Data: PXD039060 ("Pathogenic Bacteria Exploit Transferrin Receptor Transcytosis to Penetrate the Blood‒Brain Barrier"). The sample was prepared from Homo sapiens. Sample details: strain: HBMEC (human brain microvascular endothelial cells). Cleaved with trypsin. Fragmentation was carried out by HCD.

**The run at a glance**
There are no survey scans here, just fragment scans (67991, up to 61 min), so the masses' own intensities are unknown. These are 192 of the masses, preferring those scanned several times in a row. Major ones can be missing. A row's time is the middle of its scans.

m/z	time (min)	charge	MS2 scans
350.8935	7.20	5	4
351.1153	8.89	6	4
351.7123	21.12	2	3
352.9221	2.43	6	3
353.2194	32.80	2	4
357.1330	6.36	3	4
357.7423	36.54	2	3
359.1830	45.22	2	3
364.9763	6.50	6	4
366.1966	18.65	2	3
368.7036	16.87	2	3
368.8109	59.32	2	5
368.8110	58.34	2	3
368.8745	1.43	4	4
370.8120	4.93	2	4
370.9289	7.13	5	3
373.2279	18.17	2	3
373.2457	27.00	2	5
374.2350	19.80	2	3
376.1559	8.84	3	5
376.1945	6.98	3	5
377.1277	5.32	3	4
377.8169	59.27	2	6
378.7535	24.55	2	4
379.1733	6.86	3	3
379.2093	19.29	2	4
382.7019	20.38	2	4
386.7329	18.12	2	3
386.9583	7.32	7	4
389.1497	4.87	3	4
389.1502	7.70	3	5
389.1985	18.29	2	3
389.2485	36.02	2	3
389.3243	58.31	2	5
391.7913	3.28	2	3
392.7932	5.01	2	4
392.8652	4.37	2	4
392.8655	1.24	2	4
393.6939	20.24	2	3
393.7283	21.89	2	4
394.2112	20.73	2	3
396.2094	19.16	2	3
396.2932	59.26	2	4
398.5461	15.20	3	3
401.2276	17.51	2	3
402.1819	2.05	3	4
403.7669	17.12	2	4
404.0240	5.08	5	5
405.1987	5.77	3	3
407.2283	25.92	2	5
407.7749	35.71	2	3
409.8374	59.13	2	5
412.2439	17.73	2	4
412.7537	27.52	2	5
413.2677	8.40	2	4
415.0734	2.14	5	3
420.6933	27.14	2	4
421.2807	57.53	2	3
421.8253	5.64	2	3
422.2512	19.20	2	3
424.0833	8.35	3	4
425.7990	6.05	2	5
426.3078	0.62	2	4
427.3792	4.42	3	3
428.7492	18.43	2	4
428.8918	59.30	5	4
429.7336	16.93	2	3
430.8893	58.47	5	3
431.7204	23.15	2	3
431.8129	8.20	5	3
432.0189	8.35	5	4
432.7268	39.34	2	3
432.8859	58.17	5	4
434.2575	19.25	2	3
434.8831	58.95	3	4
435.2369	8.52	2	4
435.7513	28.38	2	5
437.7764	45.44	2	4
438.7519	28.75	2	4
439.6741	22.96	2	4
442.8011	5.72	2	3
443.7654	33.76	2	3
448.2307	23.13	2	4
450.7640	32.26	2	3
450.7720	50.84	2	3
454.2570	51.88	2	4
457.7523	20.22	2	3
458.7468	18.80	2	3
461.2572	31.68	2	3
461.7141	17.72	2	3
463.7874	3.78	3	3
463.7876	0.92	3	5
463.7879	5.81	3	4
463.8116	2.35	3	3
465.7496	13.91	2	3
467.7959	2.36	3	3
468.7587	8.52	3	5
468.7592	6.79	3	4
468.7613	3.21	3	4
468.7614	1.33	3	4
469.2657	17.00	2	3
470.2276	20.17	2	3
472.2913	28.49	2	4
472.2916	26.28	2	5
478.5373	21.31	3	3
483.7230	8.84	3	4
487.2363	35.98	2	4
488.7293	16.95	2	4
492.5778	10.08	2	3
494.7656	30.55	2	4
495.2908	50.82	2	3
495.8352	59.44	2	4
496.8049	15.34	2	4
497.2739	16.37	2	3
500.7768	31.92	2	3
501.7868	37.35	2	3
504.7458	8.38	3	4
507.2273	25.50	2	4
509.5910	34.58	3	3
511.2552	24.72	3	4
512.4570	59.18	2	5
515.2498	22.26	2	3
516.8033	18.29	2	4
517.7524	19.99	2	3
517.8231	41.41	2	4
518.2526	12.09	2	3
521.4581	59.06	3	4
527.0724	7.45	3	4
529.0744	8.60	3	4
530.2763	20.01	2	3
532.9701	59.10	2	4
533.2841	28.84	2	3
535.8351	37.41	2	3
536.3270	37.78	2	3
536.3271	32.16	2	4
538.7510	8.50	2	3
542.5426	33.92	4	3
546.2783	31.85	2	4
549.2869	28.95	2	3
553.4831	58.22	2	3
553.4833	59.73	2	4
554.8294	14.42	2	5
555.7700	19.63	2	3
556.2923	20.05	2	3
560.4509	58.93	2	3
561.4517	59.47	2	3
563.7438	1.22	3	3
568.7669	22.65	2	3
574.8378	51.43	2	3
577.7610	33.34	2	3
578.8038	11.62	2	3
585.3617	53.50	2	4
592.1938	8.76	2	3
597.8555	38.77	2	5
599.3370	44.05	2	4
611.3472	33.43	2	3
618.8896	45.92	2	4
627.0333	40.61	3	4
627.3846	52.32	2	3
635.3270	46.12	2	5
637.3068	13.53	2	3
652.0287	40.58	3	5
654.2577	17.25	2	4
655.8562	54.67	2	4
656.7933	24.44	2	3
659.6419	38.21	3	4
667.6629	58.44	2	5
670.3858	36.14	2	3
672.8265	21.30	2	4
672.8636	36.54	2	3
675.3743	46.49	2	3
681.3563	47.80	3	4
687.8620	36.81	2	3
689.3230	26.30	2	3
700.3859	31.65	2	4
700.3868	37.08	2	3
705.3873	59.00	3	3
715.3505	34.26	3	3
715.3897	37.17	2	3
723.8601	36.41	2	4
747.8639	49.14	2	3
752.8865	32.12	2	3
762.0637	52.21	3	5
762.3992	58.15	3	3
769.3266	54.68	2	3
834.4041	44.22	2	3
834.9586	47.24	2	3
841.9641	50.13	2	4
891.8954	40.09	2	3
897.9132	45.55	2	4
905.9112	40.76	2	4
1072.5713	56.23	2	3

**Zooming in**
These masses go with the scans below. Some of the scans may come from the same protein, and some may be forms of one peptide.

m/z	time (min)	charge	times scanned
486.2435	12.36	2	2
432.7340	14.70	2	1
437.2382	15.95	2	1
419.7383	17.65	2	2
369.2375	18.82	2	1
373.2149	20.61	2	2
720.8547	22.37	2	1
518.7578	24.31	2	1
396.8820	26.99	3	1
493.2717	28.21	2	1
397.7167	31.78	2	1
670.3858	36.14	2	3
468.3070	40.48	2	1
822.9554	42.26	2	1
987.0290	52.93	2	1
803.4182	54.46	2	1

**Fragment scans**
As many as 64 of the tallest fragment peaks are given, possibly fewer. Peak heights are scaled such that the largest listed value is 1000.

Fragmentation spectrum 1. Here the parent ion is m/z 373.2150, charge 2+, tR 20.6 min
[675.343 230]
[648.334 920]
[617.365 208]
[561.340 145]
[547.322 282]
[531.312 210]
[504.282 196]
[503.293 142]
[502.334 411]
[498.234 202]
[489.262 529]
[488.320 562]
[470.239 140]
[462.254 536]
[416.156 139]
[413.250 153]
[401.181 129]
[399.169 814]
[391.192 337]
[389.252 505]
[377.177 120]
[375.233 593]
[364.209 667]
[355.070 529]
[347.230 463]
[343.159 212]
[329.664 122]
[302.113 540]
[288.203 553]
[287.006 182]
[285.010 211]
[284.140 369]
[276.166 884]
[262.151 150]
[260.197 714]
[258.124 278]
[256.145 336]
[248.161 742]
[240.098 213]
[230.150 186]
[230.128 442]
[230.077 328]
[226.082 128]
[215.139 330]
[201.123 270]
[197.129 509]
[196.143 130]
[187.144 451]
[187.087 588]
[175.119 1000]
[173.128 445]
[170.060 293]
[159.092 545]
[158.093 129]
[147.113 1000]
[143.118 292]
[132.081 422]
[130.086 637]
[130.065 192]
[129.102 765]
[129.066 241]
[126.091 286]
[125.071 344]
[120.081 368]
Rank 1: GAIESLR
Estimated probability: 0.65
Other contenders: something else (0.35)
Source protein: Syndetin (VPS50, Q96JG6) (or a close relative), if the peptide is right
Peaks accounted for: [(175.12, "y1"), (288.20, "y2"), (375.23, "y3"), (504.28, "y4"), (617.37, "y5"), (129.07, "b2"), (158.09, "y1-NH3"), (364.21, "prec-H2O 2+")]

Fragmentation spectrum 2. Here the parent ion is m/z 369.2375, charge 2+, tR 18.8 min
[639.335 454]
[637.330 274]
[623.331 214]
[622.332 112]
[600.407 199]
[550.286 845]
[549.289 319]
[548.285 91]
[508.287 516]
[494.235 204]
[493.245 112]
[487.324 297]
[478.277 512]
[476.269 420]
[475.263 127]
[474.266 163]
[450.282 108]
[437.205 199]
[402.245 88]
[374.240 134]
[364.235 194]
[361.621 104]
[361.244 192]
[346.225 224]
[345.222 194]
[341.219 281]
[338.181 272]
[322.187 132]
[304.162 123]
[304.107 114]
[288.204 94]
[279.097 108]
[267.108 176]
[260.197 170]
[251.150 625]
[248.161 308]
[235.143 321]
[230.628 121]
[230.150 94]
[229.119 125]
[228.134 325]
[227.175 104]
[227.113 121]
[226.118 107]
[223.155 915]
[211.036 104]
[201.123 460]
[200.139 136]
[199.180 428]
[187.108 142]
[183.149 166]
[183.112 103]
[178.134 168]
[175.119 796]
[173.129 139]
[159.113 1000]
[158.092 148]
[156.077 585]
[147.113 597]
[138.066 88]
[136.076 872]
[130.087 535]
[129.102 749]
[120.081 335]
Rank 1: HLAGVLK
Estimated probability: 0.95
Source protein: Transcription initiation factor IIE subunit beta (GTF2E2, P29084)
Peaks accounted for: [(147.11, "y1"), (260.20, "y2"), (487.32, "y5"), (600.41, "y6"), (251.15, "b2"), (322.19, "b3"), (478.28, "b5"), (129.10, "y1-H2O"), (130.09, "y1-NH3"), (223.16, "a2"), (450.28, "a5"), (228.13, "AGV internal"), (341.22, "LAGV internal")]

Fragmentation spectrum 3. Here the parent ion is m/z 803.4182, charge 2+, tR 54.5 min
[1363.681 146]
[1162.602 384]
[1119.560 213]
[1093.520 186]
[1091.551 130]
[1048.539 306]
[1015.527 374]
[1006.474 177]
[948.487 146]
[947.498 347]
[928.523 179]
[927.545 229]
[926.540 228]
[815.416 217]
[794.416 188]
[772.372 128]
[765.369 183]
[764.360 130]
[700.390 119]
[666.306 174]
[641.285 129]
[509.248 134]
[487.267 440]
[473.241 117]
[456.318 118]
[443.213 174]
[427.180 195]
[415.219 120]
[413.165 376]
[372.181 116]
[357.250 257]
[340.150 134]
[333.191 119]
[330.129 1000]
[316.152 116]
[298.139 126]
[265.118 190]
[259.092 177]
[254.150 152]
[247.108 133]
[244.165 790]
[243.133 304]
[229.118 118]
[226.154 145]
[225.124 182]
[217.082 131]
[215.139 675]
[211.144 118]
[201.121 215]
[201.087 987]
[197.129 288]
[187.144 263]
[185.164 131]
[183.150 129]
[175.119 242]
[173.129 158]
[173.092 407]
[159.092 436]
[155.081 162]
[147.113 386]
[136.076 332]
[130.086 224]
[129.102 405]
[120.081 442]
Rank 1: AEEIFSLDEDVLPK with an M+1 precursor
Estimated probability: 0.90
Peaks accounted for: [(147.11, "y1"), (244.17, "y2"), (357.25, "y3"), (456.32, "y4"), (700.39, "y6"), (815.42, "y7"), (1015.53, "y9"), (1162.60, "y10"), (201.09, "b2"), (330.13, "b3"), (443.21, "b4"), (129.10, "y1-H2O"), (130.09, "y1-NH3"), (226.15, "y2-H2O"), (173.09, "a2"), (415.22, "a4"), (298.14, "SLD-H2O internal"), (316.15, "SLD internal"), (120.08, "imm F")]

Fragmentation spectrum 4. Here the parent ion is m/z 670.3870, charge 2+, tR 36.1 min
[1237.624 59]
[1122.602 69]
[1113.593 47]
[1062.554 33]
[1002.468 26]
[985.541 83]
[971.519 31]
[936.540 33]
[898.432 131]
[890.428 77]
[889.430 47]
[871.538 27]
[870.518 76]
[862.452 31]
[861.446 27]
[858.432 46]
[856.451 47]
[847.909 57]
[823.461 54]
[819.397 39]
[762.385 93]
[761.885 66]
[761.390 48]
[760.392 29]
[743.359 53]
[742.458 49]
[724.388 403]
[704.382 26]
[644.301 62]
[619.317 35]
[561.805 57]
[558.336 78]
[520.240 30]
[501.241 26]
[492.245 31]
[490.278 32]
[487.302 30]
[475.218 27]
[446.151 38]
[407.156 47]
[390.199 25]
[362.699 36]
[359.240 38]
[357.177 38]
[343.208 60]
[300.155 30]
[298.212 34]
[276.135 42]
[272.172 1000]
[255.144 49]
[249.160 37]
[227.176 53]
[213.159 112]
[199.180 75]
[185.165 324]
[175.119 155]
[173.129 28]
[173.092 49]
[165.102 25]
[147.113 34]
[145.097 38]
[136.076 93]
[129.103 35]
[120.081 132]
Rank 1: LLAAIDDIDRPK
Estimated probability: 0.90
Source protein: Syndetin (VPS50, Q96JG6)
Peaks accounted for: [(147.11, "y1"), (858.43, "y7"), (971.52, "y8"), (1113.59, "y10"), (227.18, "b2"), (298.21, "b3"), (129.10, "y1-H2O"), (199.18, "a2")]

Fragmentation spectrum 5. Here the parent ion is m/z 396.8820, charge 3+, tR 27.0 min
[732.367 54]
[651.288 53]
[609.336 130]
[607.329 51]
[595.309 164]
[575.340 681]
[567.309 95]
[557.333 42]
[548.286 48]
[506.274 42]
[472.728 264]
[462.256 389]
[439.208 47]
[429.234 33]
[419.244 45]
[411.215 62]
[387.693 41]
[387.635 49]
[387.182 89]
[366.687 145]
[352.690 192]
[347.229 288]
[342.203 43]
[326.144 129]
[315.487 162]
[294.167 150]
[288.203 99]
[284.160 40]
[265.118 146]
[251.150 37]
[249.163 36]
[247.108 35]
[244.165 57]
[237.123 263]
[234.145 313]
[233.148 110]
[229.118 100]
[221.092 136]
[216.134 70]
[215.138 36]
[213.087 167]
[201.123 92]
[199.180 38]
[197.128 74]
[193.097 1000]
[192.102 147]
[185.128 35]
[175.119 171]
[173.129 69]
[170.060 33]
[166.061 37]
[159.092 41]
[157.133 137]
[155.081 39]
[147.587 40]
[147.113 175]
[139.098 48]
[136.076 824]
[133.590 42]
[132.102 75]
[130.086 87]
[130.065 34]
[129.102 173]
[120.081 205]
Rank 1: RHPGFHPDLL
Estimated probability: 0.65
Other contenders: something else (0.35)
Source protein: Krueppel-like factor 16 (KLF16, Q9BXK1), if the peptide is right
Peaks accounted for: [(132.10, "y1"), (294.17, "b2"), (147.59, "b2 2+"), (595.31, "b5"), (732.37, "b6"), (366.69, "b6 2+"), (472.73, "b8 2+"), (342.20, "y3-H2O"), (120.08, "imm F")]

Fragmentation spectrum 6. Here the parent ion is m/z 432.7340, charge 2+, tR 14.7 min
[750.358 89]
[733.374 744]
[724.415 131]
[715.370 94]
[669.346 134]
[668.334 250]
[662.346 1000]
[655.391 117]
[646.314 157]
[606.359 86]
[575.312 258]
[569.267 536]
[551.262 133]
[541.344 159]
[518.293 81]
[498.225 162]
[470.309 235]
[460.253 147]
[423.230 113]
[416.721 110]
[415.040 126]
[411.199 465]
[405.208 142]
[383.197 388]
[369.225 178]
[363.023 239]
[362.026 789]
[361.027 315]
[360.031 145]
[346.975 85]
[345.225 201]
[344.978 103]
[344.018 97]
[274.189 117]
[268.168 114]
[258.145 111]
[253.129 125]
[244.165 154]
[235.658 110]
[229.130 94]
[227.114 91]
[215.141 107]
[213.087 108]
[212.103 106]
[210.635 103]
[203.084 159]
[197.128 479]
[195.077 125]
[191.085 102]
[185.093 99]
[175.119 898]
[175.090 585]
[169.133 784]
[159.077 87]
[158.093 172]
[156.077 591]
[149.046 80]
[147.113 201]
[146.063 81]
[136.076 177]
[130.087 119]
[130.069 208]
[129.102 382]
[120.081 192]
Rank 1: VPVASPSAH
Estimated probability: 0.99
Source protein: Serine/threonine-protein kinase MARK2 (MARK2, Q7KZI7)
Peaks accounted for: [(156.08, "y1"), (227.11, "y2"), (411.20, "y4"), (498.23, "y5"), (569.27, "y6"), (668.33, "y7"), (383.20, "y8 2+"), (197.13, "b2"), (551.26, "y6-H2O"), (169.13, "a2"), (258.15, "VAS internal")]

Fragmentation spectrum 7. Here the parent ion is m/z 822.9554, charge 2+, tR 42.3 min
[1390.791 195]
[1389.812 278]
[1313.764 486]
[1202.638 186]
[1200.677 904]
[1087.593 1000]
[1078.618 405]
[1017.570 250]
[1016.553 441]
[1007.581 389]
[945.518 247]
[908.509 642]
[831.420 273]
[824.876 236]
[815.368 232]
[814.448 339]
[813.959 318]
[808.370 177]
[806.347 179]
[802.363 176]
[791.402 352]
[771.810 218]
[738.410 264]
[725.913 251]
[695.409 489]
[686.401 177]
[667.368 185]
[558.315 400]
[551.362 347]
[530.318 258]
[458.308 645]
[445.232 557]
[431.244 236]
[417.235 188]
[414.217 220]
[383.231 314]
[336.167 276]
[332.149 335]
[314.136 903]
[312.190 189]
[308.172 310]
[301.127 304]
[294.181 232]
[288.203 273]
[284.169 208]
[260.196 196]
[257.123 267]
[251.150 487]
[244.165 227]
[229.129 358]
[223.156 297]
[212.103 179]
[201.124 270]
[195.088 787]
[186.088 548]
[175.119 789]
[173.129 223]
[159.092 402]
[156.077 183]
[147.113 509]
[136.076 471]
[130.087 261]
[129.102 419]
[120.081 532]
Rank 1: HGHLIAAQMLDVAIR
Estimated probability: 0.99
Source protein: AP-3 complex subunit delta-1 (AP3D1, O14617)
Peaks accounted for: [(175.12, "y1"), (288.20, "y2"), (458.31, "y4"), (945.52, "y8"), (1016.55, "y9"), (1087.59, "y10"), (1200.68, "y11"), (1313.76, "y12"), (725.91, "y13 2+"), (195.09, "b2"), (332.15, "b3"), (445.23, "b4"), (558.32, "b5"), (314.14, "b3-H2O"), (417.24, "a4"), (530.32, "a5"), (814.45, "prec-NH3 2+"), (308.17, "GHL internal")]

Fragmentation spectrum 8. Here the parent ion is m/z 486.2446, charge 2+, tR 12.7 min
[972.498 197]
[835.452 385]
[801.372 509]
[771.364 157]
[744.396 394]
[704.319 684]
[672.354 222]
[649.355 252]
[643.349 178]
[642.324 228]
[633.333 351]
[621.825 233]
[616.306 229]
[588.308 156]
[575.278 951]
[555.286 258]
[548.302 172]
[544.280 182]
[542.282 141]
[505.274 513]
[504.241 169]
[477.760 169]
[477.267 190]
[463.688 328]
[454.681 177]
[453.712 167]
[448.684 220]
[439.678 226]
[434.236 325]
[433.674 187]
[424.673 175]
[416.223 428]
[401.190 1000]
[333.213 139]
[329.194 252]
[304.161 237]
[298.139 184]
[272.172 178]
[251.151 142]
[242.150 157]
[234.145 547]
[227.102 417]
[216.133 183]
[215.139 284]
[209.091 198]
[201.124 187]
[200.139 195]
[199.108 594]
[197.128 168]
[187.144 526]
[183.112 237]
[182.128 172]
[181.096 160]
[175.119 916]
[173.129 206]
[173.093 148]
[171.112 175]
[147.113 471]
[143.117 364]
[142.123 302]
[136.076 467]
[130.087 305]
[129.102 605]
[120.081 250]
Rank 1: LSESPEPGR
Estimated probability: 0.90
Source protein: Nesprin-1 (SYNE1, Q8NF91)
Peaks accounted for: [(175.12, "y1"), (329.19, "y3"), (555.29, "y5"), (642.32, "y6"), (771.36, "y7"), (201.12, "b2"), (183.11, "b2-H2O"), (173.13, "a2")]

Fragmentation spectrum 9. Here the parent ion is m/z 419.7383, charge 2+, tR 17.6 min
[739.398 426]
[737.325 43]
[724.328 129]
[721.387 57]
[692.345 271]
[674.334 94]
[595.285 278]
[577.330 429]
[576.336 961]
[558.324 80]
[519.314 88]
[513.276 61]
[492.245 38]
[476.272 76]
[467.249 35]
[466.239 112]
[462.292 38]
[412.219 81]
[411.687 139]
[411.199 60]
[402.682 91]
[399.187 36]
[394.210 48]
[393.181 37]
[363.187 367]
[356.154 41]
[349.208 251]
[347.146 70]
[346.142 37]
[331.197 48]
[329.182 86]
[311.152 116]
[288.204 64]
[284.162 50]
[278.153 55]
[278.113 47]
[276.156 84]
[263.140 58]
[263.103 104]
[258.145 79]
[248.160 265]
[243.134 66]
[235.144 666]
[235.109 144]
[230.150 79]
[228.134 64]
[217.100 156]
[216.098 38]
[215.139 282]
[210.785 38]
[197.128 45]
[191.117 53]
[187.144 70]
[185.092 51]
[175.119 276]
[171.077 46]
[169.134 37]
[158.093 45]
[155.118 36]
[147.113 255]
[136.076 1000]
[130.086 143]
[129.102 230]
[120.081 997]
Rank 1: VYGGLTTK
Estimated probability: 0.99
Source protein: Programmed cell death 6-interacting protein (PDCD6IP, Q8WUM4)
Peaks accounted for: [(147.11, "y1"), (248.16, "y2"), (349.21, "y3"), (462.29, "y4"), (519.31, "y5"), (576.34, "y6"), (739.40, "y7"), (263.14, "b2"), (129.10, "y1-H2O"), (130.09, "y1-NH3"), (230.15, "y2-H2O"), (331.20, "y3-H2O"), (558.32, "y6-H2O"), (721.39, "y7-H2O"), (235.14, "a2"), (187.14, "LT-CO internal"), (197.13, "LT-H2O internal"), (215.14, "LT internal"), (228.13, "GGL internal"), (278.11, "YGG internal"), (329.18, "GGLT internal"), (136.08, "imm Y")]

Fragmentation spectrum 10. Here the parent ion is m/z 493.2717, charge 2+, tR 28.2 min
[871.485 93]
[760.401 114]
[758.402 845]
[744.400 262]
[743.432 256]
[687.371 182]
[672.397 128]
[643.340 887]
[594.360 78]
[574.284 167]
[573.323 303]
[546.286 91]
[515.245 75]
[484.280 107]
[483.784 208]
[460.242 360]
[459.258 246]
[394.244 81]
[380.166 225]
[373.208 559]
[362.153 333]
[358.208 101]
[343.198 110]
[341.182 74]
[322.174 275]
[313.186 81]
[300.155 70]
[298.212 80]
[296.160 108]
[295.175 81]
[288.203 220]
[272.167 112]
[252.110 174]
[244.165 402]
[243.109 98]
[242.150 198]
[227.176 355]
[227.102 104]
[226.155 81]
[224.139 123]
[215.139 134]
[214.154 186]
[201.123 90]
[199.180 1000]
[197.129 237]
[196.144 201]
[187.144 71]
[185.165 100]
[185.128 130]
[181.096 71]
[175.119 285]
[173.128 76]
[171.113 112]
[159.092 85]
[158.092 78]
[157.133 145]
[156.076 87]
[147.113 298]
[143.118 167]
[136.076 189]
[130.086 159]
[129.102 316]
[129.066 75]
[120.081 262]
Rank 1: QLTPEELR
Estimated probability: 0.98
Source protein: BLOC-2 complex member HPS6 (HPS6, Q86YV9)
Peaks accounted for: [(175.12, "y1"), (288.20, "y2"), (546.29, "y4"), (643.34, "y5"), (322.17, "y5 2+"), (242.15, "b2"), (343.20, "b3"), (158.09, "y1-NH3"), (224.14, "b2-H2O"), (214.15, "a2")]

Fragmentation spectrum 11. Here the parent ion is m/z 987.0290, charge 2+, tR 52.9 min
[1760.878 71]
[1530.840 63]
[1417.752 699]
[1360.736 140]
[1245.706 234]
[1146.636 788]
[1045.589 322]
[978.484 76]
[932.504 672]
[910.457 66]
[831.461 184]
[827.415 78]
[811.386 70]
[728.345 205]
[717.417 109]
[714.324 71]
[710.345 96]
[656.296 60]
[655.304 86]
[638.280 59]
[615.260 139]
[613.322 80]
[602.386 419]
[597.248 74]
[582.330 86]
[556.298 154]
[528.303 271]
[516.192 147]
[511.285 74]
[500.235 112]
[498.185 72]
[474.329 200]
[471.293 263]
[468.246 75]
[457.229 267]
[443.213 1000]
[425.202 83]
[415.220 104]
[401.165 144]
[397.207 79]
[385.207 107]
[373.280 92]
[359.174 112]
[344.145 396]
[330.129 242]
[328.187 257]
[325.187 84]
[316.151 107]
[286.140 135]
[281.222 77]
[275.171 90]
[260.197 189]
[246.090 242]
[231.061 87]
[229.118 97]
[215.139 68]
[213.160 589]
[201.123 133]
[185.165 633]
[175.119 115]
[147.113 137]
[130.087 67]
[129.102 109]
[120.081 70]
Rank 1: LVDDIGDVTITNDGATILK
Estimated probability: 0.99
Source protein: T-complex protein 1 subunit alpha (TCP1, P17987)
Peaks accounted for: [(147.11, "y1"), (260.20, "y2"), (373.28, "y3"), (474.33, "y4"), (602.39, "y6"), (717.42, "y7"), (831.46, "y8"), (932.50, "y9"), (1045.59, "y10"), (1146.64, "y11"), (1245.71, "y12"), (1360.74, "y13"), (1417.75, "y14"), (1530.84, "y15"), (1760.88, "y17"), (213.16, "b2"), (328.19, "b3"), (443.21, "b4"), (556.30, "b5"), (613.32, "b6"), (728.35, "b7"), (827.42, "b8"), (129.10, "y1-H2O"), (130.09, "y1-NH3"), (425.20, "b4-H2O"), (910.46, "b9-H2O"), (185.17, "a2"), (415.22, "a4"), (528.30, "a5"), (201.12, "VT internal"), (215.14, "TI internal"), (229.12, "DI internal"), (231.06, "DD internal"), (286.14, "DIG internal"), (316.15, "DVT internal"), (330.13, "VDD internal"), (344.15, "DDI internal"), (385.21, "IGDV internal"), (401.17, "DDIG internal")]

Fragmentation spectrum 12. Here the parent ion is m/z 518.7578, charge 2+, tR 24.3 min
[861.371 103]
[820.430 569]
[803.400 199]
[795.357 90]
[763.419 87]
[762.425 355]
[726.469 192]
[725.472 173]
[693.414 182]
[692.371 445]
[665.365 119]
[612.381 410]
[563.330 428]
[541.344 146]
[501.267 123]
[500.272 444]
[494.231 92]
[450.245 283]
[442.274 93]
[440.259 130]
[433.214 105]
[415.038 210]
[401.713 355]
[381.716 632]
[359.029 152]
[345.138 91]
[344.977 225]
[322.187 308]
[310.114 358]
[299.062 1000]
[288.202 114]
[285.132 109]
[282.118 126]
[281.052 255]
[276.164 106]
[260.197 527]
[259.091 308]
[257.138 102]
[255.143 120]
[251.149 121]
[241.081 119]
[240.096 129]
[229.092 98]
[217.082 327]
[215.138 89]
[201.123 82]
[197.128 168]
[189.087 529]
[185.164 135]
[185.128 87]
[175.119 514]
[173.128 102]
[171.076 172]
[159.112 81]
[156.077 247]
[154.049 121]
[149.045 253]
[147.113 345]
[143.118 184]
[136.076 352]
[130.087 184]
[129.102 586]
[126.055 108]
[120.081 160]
Rank 1: SEQELQFR
Estimated probability: 0.99
Source protein: MICOS complex subunit MIC60 (IMMT, Q16891)
Peaks accounted for: [(175.12, "y1"), (322.19, "y2"), (450.25, "y3"), (563.33, "y4"), (692.37, "y5"), (820.43, "y6"), (217.08, "b2"), (345.14, "b3"), (803.40, "y6-NH3"), (401.71, "y6-H2O 2+"), (189.09, "a2"), (120.08, "imm F")]

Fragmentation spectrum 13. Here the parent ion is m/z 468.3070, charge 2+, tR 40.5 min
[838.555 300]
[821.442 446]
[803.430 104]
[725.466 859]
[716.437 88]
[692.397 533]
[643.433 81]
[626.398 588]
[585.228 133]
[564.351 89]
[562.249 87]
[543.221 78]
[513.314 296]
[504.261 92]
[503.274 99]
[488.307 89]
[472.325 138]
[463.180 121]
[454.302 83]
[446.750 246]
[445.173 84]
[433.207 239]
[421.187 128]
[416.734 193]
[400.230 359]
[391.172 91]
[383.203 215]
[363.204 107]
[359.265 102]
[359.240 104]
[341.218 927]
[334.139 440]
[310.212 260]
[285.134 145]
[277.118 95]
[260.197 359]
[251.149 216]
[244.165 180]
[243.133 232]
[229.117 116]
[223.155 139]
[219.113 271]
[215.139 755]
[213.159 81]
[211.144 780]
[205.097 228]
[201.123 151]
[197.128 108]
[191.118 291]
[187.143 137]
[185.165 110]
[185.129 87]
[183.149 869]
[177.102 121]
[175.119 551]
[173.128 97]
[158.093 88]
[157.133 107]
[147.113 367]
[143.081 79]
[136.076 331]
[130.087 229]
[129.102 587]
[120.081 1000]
Rank 1: PLVILPQR
Estimated probability: 0.99
Source protein: Transcription termination factor 2 (TTF2, Q9UNY4)
Peaks accounted for: [(175.12, "y1"), (400.23, "y3"), (513.31, "y4"), (626.40, "y5"), (725.47, "y6"), (838.56, "y7"), (211.14, "b2"), (310.21, "b3"), (158.09, "y1-NH3"), (383.20, "y3-NH3"), (183.15, "a2")]

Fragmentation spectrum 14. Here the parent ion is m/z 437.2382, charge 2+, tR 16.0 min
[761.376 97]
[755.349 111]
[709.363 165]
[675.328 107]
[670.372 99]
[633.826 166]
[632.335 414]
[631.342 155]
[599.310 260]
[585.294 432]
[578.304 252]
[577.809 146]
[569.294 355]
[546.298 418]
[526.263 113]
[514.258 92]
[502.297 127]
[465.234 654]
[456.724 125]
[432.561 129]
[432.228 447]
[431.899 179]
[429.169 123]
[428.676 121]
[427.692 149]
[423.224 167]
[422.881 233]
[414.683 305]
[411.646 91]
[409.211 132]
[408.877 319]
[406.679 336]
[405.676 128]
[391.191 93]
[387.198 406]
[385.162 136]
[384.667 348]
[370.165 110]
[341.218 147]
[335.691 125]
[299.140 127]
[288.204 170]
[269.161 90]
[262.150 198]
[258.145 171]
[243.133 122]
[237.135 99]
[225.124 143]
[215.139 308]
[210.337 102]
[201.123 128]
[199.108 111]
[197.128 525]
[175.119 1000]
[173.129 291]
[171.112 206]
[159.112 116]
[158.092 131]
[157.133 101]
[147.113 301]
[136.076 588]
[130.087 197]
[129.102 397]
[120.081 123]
Rank 1: ELENLQK
Estimated probability: 0.90
Source protein: Leucine-rich repeat-containing protein 40 (LRRC40, Q9H9A6)
Peaks accounted for: [(147.11, "y1"), (502.30, "y4"), (631.34, "y5"), (243.13, "b2"), (599.31, "b5"), (129.10, "y1-H2O"), (130.09, "y1-NH3"), (258.15, "y2-NH3"), (225.12, "b2-H2O"), (215.14, "a2")]

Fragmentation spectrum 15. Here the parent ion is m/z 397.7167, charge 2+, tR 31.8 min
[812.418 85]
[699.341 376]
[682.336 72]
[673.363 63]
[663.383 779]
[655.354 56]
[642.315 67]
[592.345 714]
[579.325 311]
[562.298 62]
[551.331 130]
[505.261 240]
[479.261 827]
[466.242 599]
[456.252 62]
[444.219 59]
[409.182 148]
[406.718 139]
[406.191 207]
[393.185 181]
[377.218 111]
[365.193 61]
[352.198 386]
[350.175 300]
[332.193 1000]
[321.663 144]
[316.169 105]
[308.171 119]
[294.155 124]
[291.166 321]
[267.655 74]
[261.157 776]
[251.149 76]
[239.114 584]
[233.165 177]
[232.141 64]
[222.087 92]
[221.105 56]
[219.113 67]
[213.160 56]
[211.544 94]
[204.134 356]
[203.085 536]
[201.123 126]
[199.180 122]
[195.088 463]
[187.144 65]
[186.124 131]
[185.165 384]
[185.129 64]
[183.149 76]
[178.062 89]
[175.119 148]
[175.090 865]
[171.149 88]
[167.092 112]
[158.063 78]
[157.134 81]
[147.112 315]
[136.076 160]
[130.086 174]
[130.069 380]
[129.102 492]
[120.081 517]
Rank 1: MALFAGGK
Estimated probability: 0.99
Source protein: Transmembrane emp24 domain-containing protein 4 (TMED4, Q7Z7H5)
Peaks accounted for: [(147.11, "y1"), (204.13, "y2"), (261.16, "y3"), (332.19, "y4"), (479.26, "y5"), (592.35, "y6"), (663.38, "y7"), (203.09, "b2"), (316.17, "b3"), (129.10, "y1-H2O"), (130.09, "y1-NH3"), (186.12, "y2-H2O"), (175.09, "a2"), (157.13, "AL-CO internal"), (185.13, "AL internal"), (219.11, "FA internal"), (120.08, "imm F")]

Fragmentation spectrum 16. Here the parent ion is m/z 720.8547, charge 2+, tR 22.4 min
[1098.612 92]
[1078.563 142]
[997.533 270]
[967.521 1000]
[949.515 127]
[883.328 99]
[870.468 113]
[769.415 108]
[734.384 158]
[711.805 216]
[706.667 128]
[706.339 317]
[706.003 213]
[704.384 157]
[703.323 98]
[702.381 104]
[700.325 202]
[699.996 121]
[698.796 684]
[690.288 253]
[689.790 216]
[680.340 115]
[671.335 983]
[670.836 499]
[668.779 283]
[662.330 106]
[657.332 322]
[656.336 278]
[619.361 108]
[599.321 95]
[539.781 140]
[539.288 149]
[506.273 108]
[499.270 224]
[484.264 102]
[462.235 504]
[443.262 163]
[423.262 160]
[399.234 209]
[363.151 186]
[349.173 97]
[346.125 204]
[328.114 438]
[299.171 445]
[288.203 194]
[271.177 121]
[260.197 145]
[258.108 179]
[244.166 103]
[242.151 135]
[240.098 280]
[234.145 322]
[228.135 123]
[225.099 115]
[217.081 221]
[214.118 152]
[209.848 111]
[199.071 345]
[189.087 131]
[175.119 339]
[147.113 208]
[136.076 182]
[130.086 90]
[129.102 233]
Rank 1: DTEQPTLGHLDSK
Estimated probability: 0.99
Source protein: Serine/threonine-protein kinase MARK2 (MARK2, Q7KZI7)
Peaks accounted for: [(147.11, "y1"), (234.15, "y2"), (349.17, "y3"), (599.32, "y5"), (656.34, "y6"), (769.42, "y7"), (870.47, "y8"), (967.52, "y9"), (484.26, "y9 2+"), (217.08, "b2"), (346.13, "b3"), (129.10, "y1-H2O"), (130.09, "y1-NH3"), (949.52, "y9-H2O"), (1078.56, "y10-NH3"), (539.29, "y10-H2O 2+"), (539.78, "y10-NH3 2+"), (199.07, "b2-H2O"), (328.11, "b3-H2O"), (189.09, "a2"), (506.27, "PTLGH internal")]

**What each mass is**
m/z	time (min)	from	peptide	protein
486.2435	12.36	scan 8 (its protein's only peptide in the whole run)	LSESPEPGR	SYNE1 (rests on one peptide)
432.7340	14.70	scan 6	VPVASPSAH	MARK2
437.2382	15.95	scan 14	ELENLQK	LRRC40
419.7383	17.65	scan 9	VYGGLTTK	PDCD6IP
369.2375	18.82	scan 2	HLAGVLK	GTF2E2
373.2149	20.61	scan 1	GAIESLR (uncertain)	VPS50 (or a close relative), if the peptide is right
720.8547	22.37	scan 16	DTEQPTLGHLDSK	MARK2
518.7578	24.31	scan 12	SEQELQFR	IMMT
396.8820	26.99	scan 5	RHPGFHPDLL (uncertain)	KLF16, if the peptide is right
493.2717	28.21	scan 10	QLTPEELR	HPS6
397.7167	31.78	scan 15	MALFAGGK	TMED4
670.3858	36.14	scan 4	LLAAIDDIDRPK	VPS50
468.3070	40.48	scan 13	PLVILPQR	TTF2
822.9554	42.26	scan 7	HGHLIAAQMLDVAIR	AP3D1
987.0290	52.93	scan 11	LVDDIGDVTITNDGATILK	TCP1
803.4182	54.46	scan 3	AEEIFSLDEDVLPK with an M+1 precursor	-

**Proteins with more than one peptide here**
- Scans 6 and 16: 2 peptides of Serine/threonine-protein kinase MARK2 (MARK2, Q7KZI7). These scans cover residues 15-27 and 565-573 of its 788 residues.